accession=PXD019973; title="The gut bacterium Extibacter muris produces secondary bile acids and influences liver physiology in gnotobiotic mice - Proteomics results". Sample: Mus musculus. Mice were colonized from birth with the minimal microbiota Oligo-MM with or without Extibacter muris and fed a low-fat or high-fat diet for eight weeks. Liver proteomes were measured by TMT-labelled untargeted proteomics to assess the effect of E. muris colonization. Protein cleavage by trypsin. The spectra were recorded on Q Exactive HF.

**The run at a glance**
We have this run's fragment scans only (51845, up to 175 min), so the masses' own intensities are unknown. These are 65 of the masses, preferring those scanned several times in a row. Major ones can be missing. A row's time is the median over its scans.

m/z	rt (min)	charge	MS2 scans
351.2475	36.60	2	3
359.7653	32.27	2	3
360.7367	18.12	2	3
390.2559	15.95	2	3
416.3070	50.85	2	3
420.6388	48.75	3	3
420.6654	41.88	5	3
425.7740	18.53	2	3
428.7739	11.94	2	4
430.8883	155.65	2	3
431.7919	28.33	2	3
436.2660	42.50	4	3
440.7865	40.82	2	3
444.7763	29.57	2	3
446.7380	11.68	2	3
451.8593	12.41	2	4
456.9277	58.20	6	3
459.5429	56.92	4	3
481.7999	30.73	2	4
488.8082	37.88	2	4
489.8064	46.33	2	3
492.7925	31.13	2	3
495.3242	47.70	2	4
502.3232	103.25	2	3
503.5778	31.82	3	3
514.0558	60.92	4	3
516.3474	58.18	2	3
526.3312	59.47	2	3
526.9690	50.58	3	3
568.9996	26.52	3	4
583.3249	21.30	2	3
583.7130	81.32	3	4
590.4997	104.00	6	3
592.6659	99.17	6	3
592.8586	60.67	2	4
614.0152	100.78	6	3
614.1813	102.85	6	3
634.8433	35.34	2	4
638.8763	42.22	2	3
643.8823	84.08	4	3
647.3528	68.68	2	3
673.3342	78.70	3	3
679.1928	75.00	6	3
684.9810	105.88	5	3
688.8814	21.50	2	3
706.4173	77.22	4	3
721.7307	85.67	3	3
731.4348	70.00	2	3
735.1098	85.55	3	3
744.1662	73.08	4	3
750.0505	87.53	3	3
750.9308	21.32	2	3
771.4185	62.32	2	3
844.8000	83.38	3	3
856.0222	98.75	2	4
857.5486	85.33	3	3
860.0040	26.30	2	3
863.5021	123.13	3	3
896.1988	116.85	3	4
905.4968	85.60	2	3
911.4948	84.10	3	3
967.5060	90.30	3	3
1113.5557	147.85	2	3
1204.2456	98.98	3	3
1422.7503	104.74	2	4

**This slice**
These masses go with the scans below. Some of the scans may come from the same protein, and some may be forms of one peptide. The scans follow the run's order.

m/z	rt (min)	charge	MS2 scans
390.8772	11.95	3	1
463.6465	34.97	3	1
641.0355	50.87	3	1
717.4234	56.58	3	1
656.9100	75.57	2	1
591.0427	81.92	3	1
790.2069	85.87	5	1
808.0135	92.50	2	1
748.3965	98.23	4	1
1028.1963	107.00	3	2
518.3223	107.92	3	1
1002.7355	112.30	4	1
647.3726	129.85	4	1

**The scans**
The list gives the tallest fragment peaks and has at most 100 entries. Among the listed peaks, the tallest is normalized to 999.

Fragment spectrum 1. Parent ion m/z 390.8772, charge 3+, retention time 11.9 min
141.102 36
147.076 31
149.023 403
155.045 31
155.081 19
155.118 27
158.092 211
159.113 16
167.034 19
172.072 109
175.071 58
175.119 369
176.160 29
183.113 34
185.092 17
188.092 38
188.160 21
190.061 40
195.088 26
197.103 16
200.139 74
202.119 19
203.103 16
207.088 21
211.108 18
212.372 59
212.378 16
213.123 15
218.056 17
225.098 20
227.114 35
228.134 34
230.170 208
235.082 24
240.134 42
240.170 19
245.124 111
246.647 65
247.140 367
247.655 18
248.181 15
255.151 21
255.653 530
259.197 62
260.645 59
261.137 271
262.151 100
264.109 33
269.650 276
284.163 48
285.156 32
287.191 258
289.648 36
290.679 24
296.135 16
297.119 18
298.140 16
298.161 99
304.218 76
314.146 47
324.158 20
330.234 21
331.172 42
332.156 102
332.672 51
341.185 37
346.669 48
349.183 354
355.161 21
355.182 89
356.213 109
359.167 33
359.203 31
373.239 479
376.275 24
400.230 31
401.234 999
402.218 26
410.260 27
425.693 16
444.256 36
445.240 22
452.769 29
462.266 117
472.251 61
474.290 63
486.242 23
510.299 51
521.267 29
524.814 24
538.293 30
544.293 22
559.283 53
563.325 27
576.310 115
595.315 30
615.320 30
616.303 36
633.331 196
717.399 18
Explained peaks:
147.076 internal SS-CO
158.092 y1-NH3+
172.072 internal GN
175.071 internal SS
175.119 y1+
195.088 internal HG
200.139 internal NI-CO
228.134 internal NI
230.170 intact tag
245.124 y2-NH3+
259.197 a1+
260.645 b3-H2O++
261.137 b3-NH3++
262.151 y2+
269.650 b3++
285.156 internal GNI
287.191 b1+
289.648 b4-NH3++
298.161 b4++
331.172 y3-H2O+
332.156 y3-NH3+
346.669 b5-NH3++
349.183 y3+
355.182 b5++
373.239 a2+
401.234 b2+
444.256 y4-H2O+
445.240 y4-NH3+
462.266 y4+
510.299 a3+
521.267 b3-NH3+
538.293 b3+
559.283 y5-NH3+
576.310 y5+
595.315 b4+
615.320 y6-H2O+
616.303 y6-NH3+
633.331 y6+
Candidate: [TMT6plex]-GNHGNISSR (prob. 99%)
Protein: 3-ketoacyl-CoA thiolase B, peroxisomal (Acaa1b, Q8VCH0)

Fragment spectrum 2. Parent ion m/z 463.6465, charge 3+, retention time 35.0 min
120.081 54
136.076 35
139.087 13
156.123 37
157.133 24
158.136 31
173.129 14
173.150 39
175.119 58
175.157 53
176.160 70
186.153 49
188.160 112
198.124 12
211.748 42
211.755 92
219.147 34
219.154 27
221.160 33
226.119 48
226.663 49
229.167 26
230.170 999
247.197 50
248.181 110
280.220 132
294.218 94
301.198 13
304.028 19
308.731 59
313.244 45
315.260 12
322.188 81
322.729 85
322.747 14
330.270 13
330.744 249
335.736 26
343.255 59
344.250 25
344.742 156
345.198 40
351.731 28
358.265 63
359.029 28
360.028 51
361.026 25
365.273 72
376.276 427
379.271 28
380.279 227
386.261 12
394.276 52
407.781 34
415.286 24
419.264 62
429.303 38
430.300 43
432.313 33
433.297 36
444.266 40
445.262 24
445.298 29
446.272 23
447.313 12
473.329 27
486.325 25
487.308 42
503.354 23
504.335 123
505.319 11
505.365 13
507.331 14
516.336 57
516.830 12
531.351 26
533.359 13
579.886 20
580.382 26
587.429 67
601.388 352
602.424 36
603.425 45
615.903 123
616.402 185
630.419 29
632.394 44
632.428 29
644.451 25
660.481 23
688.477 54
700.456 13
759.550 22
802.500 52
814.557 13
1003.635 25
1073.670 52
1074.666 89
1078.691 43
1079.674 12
Explained peaks:
230.170 intact tag
294.218 b1++
322.729 b2++
358.265 y1-H2O+
376.276 y1+
379.271 b3++
407.781 b4++
486.325 y2-H2O+
487.308 y2-NH3+
504.335 y2+
507.331 b6++
587.429 b1+
632.394 y4+
644.451 b2+
802.500 y6+
814.557 b4+
Candidate: [TMT6plex]-K[TMT6plex]GLGAQK[TMT6plex] (prob. 99%)
Protein: ADP-ribosylation factor GTPase-activating protein 2 (Arfgap2, Q99K28)

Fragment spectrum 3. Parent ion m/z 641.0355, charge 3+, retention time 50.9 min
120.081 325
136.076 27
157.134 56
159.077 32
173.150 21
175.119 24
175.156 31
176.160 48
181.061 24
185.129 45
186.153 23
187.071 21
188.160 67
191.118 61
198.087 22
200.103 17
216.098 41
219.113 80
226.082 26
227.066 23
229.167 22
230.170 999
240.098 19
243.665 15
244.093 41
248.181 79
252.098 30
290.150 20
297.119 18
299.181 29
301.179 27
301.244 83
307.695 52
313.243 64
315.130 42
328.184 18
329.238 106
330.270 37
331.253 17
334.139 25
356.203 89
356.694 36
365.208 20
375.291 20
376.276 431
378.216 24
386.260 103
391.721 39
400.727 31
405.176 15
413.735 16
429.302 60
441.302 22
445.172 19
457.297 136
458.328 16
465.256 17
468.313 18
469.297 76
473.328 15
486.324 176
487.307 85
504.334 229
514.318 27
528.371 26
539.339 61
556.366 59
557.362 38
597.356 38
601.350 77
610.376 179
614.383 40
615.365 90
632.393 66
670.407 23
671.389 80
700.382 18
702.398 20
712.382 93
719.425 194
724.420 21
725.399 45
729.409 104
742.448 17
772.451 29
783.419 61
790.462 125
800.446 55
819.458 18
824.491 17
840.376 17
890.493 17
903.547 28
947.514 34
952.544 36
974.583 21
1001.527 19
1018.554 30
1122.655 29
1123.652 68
Explained peaks:
120.081 Imm-F
157.134 internal AL-CO
159.077 internal AS
185.129 internal AL
187.071 internal DA
191.118 internal AF-CO
198.087 internal SQ-H2O
216.098 internal SQ
219.113 internal AF
230.170 intact tag
243.665 b2++
244.093 internal QD
290.150 internal AFA
299.181 b3-NH3++
307.695 b3++
315.130 internal QDA
334.139 internal DAF
356.203 b4-H2O++
356.694 b4-NH3++
365.208 b4++
376.276 y1+
391.721 b5-H2O++
400.727 b5++
405.176 internal DAFA
458.328 a2+
465.256 b6-H2O++
468.313 b2-H2O+
469.297 b2-NH3+
486.324 b2+
487.307 y2-NH3+
504.334 y2+
597.356 b3-NH3+
601.350 internal K[TMT6plex]QD
614.383 b3+
615.365 y3-NH3+
632.393 y3+
700.382 b11-H2O++
702.398 y4-NH3+
712.382 b4-NH3+
719.425 y4+
729.409 b4+
772.451 y5-H2O+
783.419 b5-NH3+
790.462 y5+
800.446 b5+
903.547 y6+
947.514 b6+
974.583 y7+
1001.527 b7-NH3+
1018.554 b7+
Candidate: QK[TMT6plex]QDAFALASQQK[TMT6plex] (prob. 99%)
Protein: 3-ketoacyl-CoA thiolase B, peroxisomal (Acaa1b, Q8VCH0)

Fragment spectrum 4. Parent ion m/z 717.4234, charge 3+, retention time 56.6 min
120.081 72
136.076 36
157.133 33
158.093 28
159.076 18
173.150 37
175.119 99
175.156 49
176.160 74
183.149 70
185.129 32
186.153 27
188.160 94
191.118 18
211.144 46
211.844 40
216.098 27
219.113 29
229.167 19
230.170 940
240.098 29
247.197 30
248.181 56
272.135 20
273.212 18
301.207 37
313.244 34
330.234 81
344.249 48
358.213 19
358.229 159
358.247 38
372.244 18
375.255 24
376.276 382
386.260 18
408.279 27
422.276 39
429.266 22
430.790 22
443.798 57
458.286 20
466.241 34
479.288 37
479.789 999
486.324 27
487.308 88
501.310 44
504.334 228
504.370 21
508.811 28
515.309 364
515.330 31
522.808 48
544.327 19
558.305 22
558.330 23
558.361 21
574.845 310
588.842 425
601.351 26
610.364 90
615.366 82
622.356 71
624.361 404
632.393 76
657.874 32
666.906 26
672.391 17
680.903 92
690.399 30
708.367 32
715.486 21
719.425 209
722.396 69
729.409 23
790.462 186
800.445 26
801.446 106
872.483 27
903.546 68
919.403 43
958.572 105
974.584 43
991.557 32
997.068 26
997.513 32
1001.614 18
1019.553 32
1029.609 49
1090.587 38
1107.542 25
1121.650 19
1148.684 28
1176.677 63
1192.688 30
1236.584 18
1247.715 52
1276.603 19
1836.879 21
Relative to scan 3, the neutral mass is about 229.16 Da heavier. The peaks in common include that scan's y1+, y2+, y3+, y4+, y5+, y6+ and y7+. Shifted by that mass, divided by the ion's charge: scan 3's b2+ to 715.486, b2++ to 358.247, b3++ to 422.276, b4+ to 958.572, b4++ to 479.789.
Explained peaks:
120.081 Imm-F
157.133 internal AL-CO
159.076 internal AS
185.129 internal AL
191.118 internal AF-CO
216.098 internal SQ
219.113 internal AF
230.170 intact tag
330.234 a1+
358.229 b1+
358.247 b2++
376.276 y1+
422.276 b3++
479.789 b4++
486.324 y2-H2O+
487.308 y2-NH3+
504.334 y2+
515.309 b5++
588.842 b6++
601.351 internal K[TMT6plex]QD
615.366 y3-NH3+
624.361 b7++
632.393 y3+
672.391 b8-NH3++
680.903 b8++
715.486 b2+
719.425 y4+
790.462 y5+
903.546 y6+
958.572 b4+
974.584 y7+
1001.614 a5+
1029.609 b5+
1121.650 y8+
1148.684 a6+
1176.677 b6+
1192.688 y9+
1247.715 b7+
Candidate: [TMT6plex]-QK[TMT6plex]QDAFALASQQK[TMT6plex] (prob. 99%)
Protein: 3-ketoacyl-CoA thiolase B, peroxisomal (Acaa1b, Q8VCH0)

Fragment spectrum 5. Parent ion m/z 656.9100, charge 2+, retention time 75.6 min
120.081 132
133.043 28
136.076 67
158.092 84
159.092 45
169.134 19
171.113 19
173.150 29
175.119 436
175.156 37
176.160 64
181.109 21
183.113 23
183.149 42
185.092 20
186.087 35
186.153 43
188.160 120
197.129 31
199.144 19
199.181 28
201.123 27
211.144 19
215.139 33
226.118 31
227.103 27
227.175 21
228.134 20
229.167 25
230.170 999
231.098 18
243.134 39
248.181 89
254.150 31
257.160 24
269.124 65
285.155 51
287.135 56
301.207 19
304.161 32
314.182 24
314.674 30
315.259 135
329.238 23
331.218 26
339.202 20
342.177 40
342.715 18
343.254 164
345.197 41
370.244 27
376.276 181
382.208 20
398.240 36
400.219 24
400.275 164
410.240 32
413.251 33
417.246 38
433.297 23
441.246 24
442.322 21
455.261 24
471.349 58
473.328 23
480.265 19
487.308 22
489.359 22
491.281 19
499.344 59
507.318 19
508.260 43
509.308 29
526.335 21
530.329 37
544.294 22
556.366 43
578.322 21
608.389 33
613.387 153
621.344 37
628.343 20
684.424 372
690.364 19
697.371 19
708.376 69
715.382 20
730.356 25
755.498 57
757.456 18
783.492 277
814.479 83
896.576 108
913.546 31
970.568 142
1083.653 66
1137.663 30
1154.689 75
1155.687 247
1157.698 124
Explained peaks:
158.092 y1-NH3+
175.119 y1+
186.087 internal GGA
228.134 internal GAV
230.170 intact tag
285.155 internal VGGA
287.135 y2-NH3+
304.161 y2+
315.259 a1+
343.254 b1+
400.219 y3-NH3+
400.275 b2+
417.246 y3+
471.349 a3+
499.344 b3+
530.329 y4+
556.366 b4+
613.387 b5+
684.424 b6+
755.498 a7+
757.456 y7+
783.492 b7+
814.479 y8+
896.576 b8+
913.546 y9+
970.568 y10+
Candidate: [TMT6plex]-LGVGGAVLLER (prob. 99%)
Protein: Sarcosine dehydrogenase, mitochondrial (Sardh, Q99LB7)

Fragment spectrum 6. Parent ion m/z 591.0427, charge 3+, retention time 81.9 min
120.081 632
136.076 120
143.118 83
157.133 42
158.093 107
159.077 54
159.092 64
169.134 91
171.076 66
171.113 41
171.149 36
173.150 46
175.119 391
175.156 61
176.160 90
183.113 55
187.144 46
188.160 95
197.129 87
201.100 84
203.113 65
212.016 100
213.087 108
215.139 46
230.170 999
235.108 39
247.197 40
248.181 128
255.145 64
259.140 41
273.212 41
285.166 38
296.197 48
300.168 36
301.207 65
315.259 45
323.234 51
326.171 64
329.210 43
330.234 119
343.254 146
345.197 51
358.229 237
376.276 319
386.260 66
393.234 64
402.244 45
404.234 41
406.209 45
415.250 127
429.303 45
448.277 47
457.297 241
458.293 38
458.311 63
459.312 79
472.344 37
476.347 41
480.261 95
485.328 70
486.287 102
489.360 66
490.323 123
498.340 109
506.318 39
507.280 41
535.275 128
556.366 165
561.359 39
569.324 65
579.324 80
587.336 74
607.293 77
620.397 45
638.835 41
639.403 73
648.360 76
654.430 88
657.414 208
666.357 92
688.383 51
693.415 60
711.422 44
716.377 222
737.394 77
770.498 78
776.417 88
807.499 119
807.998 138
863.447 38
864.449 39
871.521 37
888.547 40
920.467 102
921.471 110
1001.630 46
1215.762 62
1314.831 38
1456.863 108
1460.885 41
Explained peaks:
158.093 y1-NH3+
175.119 y1+
230.170 intact tag
323.234 y3++
330.234 a1+
358.229 b1+
429.303 a2+
457.297 b2+
556.366 b3+
639.403 b4-H2O+
657.414 b4+
770.498 b5+
871.521 y5-NH3+
888.547 y5+
1001.630 y6+
1215.762 y8+
1314.831 y9+
Candidate: [TMT6plex]-QVVTLLNELK[TMT6plex]R (prob. 99%)
Protein: 3-ketoacyl-CoA thiolase B, peroxisomal (Acaa1b, Q8VCH0) (or a close relative)
Apparently also in the isolation window: [TMT6plex]-ANATEFGLASGVFTR [z=3] - b2+ 415.250, b3+ 486.287, y5+ 579.324, b4+ 587.336, y6+ 666.357, b5+ 716.377, y7+ 737.394, b6+ 863.447, b7+ 920.467

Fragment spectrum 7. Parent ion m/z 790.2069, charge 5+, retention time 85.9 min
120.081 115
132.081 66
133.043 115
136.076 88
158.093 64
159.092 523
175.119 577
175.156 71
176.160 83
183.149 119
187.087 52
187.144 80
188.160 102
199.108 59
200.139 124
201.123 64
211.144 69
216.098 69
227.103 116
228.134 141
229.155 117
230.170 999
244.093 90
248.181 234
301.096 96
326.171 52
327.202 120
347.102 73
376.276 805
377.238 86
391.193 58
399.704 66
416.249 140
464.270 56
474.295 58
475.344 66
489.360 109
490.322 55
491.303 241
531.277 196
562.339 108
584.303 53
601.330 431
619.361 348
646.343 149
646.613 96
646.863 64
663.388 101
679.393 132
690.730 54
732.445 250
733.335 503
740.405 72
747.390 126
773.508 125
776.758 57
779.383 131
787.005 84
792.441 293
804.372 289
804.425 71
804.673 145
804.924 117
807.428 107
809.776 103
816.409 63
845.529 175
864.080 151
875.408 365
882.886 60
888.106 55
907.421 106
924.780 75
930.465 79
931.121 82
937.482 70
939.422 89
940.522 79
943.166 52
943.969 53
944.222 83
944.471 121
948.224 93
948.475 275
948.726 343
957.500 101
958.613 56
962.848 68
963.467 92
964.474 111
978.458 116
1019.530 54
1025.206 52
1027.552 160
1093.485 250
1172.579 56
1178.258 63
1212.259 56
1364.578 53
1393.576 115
Explained peaks:
158.093 y1-NH3+
159.092 Imm-W
175.119 y1+
230.170 intact tag
326.171 internal PEV
391.193 y3+
416.249 b1+
531.277 b2+
584.303 y5-NH3+
601.330 y5+
679.393 y12++
690.730 y16+++
733.335 b4+
740.405 y6-NH3+
776.758 y18+++
792.441 y14++
804.372 b5+
809.776 y19+++
864.080 b18+++
875.408 b6+
939.422 b14++
940.522 y8-NH3+
962.848 y23+++
1027.552 y9-NH3+
1364.578 b10+
Candidate: [TMT6plex]-WDSDAAWGMDRVEEK[TMT6plex]EPEVTISSIRPISER (prob. 99%)
Protein: ADP-ribosylation factor GTPase-activating protein 2 (Arfgap2, Q99K28)

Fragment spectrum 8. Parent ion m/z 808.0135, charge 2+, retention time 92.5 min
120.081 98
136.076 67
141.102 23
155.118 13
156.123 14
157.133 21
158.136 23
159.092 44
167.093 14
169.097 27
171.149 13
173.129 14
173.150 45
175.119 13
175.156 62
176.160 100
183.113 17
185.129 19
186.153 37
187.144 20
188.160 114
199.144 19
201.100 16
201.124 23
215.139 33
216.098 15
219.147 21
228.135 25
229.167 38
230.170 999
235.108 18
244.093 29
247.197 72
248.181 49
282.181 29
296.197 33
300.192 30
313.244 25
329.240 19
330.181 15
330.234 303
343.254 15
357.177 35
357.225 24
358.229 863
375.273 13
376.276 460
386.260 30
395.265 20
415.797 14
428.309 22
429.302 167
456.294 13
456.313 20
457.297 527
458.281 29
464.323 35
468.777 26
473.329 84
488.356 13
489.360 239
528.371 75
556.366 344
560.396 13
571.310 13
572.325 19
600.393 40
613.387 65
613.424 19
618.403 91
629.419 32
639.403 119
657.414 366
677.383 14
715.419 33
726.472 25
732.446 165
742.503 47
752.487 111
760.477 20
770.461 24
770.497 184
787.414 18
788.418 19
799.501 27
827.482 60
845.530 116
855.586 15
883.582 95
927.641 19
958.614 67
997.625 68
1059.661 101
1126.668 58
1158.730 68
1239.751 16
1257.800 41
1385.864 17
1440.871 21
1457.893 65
Compared with scan 6, the neutral mass is about 156.09 Da lighter. Shared peaks include scan 6's b1+, b2+, b3+, b4+ and b5+. Shifted by that mass: scan 6's y5+ to 732.446 (y4+ here), y6+ to 845.530 (y5+ here), y8+ to 1059.661 (y7+ here), y9+ to 1158.730 (y8+ here).
Explained peaks:
171.149 internal VV-CO
173.129 internal VT-CO
183.113 internal VT-H2O
187.144 internal TL-CO
199.144 internal VV
201.124 internal VT
215.139 internal TL
216.098 internal NE-CO
228.135 internal LN
230.170 intact tag
244.093 internal NE
282.181 internal VVT-H2O
300.192 internal VVT
330.234 a1+
357.177 internal LNE
358.229 b1+
376.276 y1+
429.302 a2+
457.297 b2+
489.360 y2+
528.371 a3+
556.366 b3+
600.393 y3-H2O+
618.403 y3+
629.419 a4+
639.403 b4-H2O+
657.414 b4+
715.419 y4-NH3+
732.446 y4+
742.503 a5+
752.487 b5-H2O+
770.497 b5+
799.501 p-NH3++
845.530 y5+
855.586 a6+
883.582 b6+
958.614 y6+
997.625 b7+
1059.661 y7+
1126.668 b8+
1158.730 y8+
1239.751 b9+
1257.800 y9+
Candidate: [TMT6plex]-QVVTLLNELK[TMT6plex] (prob. 99%)
Protein: 3-ketoacyl-CoA thiolase B, peroxisomal (Acaa1b, Q8VCH0) (or a close relative)

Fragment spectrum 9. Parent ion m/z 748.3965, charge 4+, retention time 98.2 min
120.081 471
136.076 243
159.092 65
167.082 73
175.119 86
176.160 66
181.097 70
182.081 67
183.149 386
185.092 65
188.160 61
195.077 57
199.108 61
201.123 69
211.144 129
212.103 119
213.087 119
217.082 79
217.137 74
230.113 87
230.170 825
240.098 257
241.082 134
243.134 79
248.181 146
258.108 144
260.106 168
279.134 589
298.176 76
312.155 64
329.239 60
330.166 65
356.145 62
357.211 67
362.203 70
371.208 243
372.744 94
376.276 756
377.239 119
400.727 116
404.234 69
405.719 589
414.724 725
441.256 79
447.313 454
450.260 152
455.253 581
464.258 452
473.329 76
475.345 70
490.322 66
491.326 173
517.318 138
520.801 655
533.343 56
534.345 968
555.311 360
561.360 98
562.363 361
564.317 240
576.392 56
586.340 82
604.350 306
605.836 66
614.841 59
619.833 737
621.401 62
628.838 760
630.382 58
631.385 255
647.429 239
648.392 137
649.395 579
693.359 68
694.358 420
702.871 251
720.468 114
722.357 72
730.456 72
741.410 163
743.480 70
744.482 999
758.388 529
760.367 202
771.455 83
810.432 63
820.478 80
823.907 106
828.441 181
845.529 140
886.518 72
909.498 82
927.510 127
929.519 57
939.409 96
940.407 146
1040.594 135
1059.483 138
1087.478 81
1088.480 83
Explained peaks:
181.097 internal TP-H2O
183.149 internal PL-CO
199.108 internal TP
201.123 internal SI
211.144 internal PL
217.082 internal SE
230.113 internal EQ-CO
230.170 intact tag
240.098 internal EQ-H2O
243.134 internal IE
258.108 internal EQ
260.106 internal MQ
298.176 internal PLS
312.155 internal LSE-H2O
330.166 internal LSE
362.203 b5-H2O++
371.208 b5++
372.744 y5++
376.276 y1+
404.234 b2+
405.719 b6-H2O++
414.724 b6++
447.313 y2+
455.253 b7-H2O++
464.258 b7++
517.318 b3+
520.801 b8++
534.345 y3+
555.311 b9-H2O++
564.317 b9++
586.340 b4-H2O+
604.350 b4+
619.833 b10-H2O++
628.838 b10++
647.429 y4+
694.358 b11++
741.410 b5+
744.482 y5+
758.388 b12++
810.432 b6-H2O+
823.907 b13++
828.441 b6+
845.529 y6+
909.498 b7-H2O+
927.510 b7+
1040.594 b8+
Candidate: [TMT6plex]-SSISHSVLSEMQMIEQETPLSAK[TMT6plex] (prob. 99%)
Protein: ADP-ribosylation factor GTPase-activating protein 2 (Arfgap2, Q99K28)

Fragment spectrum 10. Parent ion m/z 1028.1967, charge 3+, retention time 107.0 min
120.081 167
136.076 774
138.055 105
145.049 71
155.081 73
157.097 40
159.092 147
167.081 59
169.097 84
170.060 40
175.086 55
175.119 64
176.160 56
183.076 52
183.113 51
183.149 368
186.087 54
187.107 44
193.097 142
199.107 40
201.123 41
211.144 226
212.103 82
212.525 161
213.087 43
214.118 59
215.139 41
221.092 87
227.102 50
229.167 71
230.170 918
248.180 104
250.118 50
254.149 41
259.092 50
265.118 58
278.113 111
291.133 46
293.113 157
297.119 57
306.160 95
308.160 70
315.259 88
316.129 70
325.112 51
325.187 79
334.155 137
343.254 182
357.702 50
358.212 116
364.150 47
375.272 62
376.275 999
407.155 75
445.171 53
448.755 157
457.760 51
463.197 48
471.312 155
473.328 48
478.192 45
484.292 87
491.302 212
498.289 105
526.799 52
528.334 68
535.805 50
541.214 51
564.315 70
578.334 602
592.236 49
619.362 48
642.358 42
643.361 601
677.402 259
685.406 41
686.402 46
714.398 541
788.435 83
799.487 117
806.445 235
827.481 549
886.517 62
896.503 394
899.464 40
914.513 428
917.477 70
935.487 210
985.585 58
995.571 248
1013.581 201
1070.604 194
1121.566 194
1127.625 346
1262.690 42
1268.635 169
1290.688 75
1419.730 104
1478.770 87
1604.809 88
Explained peaks:
120.081 Imm-F
136.076 Imm-Y
157.097 internal VG
159.092 Imm-W
169.097 internal SV-H2O
183.113 internal LS-H2O
183.149 internal PI-CO
186.087 internal QG
187.107 internal SV
193.097 internal GY-CO
201.123 internal LS
211.144 internal PI
212.103 internal NP
214.118 internal VGG
221.092 internal GY
230.170 intact tag
259.092 internal EE
265.118 internal YE-CO
278.113 internal GGY
293.113 internal YE
306.160 internal FW-CO
315.259 a1+
316.129 internal WE
325.187 internal NPI
334.155 internal FW
343.254 b1+
358.212 internal PIF
364.150 internal YEA
376.275 y1+
407.155 internal GGYE
445.171 internal WEE
463.197 internal FWE
471.312 b2+
478.192 internal YEAN
491.302 y2+
528.334 b3+
578.334 y3+
592.236 internal FWEE
643.361 b4+
677.402 y4+
686.402 a5+
714.398 b5+
788.435 y5-H2O+
799.487 a6+
806.445 y5+
827.481 b6+
886.517 a7+
896.503 b7-H2O+
914.513 b7+
917.477 y6-H2O+
935.487 y6+
985.585 a8+
995.571 b8-H2O+
1013.581 b8+
1070.604 b9+
1121.566 y7+
1127.625 b10+
1262.690 a11+
1268.635 y8+
1290.688 b11+
1419.730 b12+
1478.770 y10+
1604.809 b14+
Candidate: [TMT6plex]-LQGDALSVGGYEANPIFWEEVSDK[TMT6plex] (prob. 99%)
Protein: Sarcosine dehydrogenase, mitochondrial (Sardh, Q99LB7)

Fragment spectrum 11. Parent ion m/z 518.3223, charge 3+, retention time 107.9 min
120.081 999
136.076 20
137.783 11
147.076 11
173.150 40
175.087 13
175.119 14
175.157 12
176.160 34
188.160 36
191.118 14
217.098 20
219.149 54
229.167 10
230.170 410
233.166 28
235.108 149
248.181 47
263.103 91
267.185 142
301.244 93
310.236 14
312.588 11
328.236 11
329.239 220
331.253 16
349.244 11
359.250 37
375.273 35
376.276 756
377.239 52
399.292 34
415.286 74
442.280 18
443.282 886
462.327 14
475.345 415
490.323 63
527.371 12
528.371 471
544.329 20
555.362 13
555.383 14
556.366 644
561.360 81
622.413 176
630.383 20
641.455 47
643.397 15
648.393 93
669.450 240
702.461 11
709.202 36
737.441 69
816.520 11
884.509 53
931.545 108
Explained peaks:
120.081 Imm-F
230.170 intact tag
235.108 internal FD-CO
263.103 internal FD
301.244 a1+
329.239 b1+
359.250 y1-NH3+
376.276 y1+
415.286 a2+
443.282 b2+
475.345 y2+
528.371 a3+
556.366 b3+
622.413 y3+
641.455 a4+
669.450 b4+
737.441 y4+
816.520 b5+
884.509 y5+
931.545 b6+
Candidate: [TMT6plex]-VNILFDFVK[TMT6plex] (prob. 99%)
Protein: Eukaryotic translation initiation factor 5 (Eif5, P59325)

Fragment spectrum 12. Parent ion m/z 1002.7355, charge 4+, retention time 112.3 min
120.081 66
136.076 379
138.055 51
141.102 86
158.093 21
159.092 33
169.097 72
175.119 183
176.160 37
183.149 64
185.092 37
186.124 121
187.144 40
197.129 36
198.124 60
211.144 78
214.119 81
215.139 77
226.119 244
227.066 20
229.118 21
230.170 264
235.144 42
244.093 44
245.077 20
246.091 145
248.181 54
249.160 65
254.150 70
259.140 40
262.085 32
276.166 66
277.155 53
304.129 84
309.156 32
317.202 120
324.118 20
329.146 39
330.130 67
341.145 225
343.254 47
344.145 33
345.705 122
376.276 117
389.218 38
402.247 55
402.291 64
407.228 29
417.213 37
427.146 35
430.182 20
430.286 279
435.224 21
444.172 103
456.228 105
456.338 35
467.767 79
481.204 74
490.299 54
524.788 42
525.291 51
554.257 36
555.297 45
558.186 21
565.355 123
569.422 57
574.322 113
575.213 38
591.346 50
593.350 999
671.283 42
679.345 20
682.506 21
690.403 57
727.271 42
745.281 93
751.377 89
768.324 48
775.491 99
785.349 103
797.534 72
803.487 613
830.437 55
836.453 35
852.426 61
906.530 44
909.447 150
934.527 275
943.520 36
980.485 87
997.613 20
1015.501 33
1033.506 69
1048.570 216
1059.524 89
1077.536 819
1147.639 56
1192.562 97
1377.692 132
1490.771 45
Explained peaks:
136.076 Imm-Y
141.102 internal PA-CO
158.093 y1-NH3+
169.097 internal PA
175.119 y1+
183.149 internal PL-CO
186.124 y3-H2O++
187.144 internal TL-CO
197.129 internal VP
198.124 internal PQ-CO
211.144 internal PL
214.119 internal NV
215.139 internal TL
226.119 internal PQ
229.118 internal DL
230.170 intact tag
244.093 internal QD
246.091 internal MN
249.160 internal LY-CO
259.140 y2-NH3+
262.085 internal TC[Carbamidomethyl]
276.166 y2+
277.155 internal LY
317.202 b1+
329.146 internal NVD
330.130 internal VDD
341.145 internal PQD
344.145 internal DDL
402.291 a2+
430.286 b2+
435.224 internal LYGT
444.172 internal NVDD
456.228 internal PLMN
490.299 y4+
555.297 internal PLMNV
565.355 a3+
574.322 y5-NH3+
591.346 y5+
593.350 b3+
690.403 b4+
751.377 y6+
775.491 a5+
803.487 b5+
852.426 y7+
906.530 a6+
909.447 y8+
934.527 b6+
980.485 y9+
1048.570 b7+
1059.524 y10-H2O+
1077.536 y10+
1147.639 b8+
1192.562 y11+
1377.692 b10+
1490.771 b11+
Candidate: [TMT6plex]-SLYPLMNVDDLYGTLYVPQDGTMDPAGTC[Carbamidomethyl]TTLTR (prob. 99%)
Protein: Sarcosine dehydrogenase, mitochondrial (Sardh, Q99LB7)

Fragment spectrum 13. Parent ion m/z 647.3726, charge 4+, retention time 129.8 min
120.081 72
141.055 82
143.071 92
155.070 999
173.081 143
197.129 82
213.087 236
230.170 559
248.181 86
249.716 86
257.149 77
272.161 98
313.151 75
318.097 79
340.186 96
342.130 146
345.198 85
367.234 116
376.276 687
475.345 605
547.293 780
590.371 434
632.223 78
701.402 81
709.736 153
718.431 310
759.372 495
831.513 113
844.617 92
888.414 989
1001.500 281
Explained peaks:
213.087 internal PD
230.170 intact tag
272.161 internal LSA
342.130 internal PDE
345.198 b1+
376.276 y1+
475.345 y2+
547.293 b3+
590.371 y3+
701.402 y4-NH3+
718.431 y4+
759.372 b5+
831.513 y5+
888.414 b6+
1001.500 b7+
Candidate: [TMT6plex]-DTTPDELLSAVLTAVLQDVK[TMT6plex] (prob. 99%)
Protein: 3-ketoacyl-CoA thiolase B, peroxisomal (Acaa1b, Q8VCH0)

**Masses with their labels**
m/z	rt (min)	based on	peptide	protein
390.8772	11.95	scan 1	[TMT6plex]-GNHGNISSR	Acaa1b
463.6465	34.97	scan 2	[TMT6plex]-K[TMT6plex]GLGAQK[TMT6plex]	Arfgap2
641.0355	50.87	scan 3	QK[TMT6plex]QDAFALASQQK[TMT6plex]	Acaa1b
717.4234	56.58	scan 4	[TMT6plex]-QK[TMT6plex]QDAFALASQQK[TMT6plex]	Acaa1b
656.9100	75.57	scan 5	[TMT6plex]-LGVGGAVLLER	Sardh
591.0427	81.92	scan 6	[TMT6plex]-QVVTLLNELK[TMT6plex]R	Acaa1b (or a close relative)
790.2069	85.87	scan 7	[TMT6plex]-WDSDAAWGMDRVEEK[TMT6plex]EPEVTISSIRPISER	Arfgap2
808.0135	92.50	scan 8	[TMT6plex]-QVVTLLNELK[TMT6plex]	Acaa1b (or a close relative)
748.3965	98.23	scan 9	[TMT6plex]-SSISHSVLSEMQMIEQETPLSAK[TMT6plex]	Arfgap2
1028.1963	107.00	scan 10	[TMT6plex]-LQGDALSVGGYEANPIFWEEVSDK[TMT6plex]	Sardh
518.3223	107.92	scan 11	[TMT6plex]-VNILFDFVK[TMT6plex]	Eif5
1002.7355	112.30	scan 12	[TMT6plex]-SLYPLMNVDDLYGTLYVPQDGTMDPAGTC[Carbamidomethyl]TTLTR	Sardh
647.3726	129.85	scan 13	[TMT6plex]-DTTPDELLSAVLTAVLQDVK[TMT6plex]	Acaa1b

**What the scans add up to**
- Scans 1, 3, 4, 6, 8 and 13: 5 peptides of 3-ketoacyl-CoA thiolase B, peroxisomal (Acaa1b, Q8VCH0). These scans cover residues 58-77, 159-167, 197-209 and 386-396 of its 424 residues. 2 of the peptides could also come from a close relative.
- Scans 2, 7 and 9: 3 peptides of ADP-ribosylation factor GTPase-activating protein 2 (Arfgap2, Q99K28). These scans cover residues 228-234, 313-335 and 372-401 of its 520 residues.
- Scans 5, 10 and 12: 3 peptides of Sarcosine dehydrogenase, mitochondrial (Sardh, Q99LB7). These scans cover residues 89-99, 190-223 and 322-345 of its 919 residues.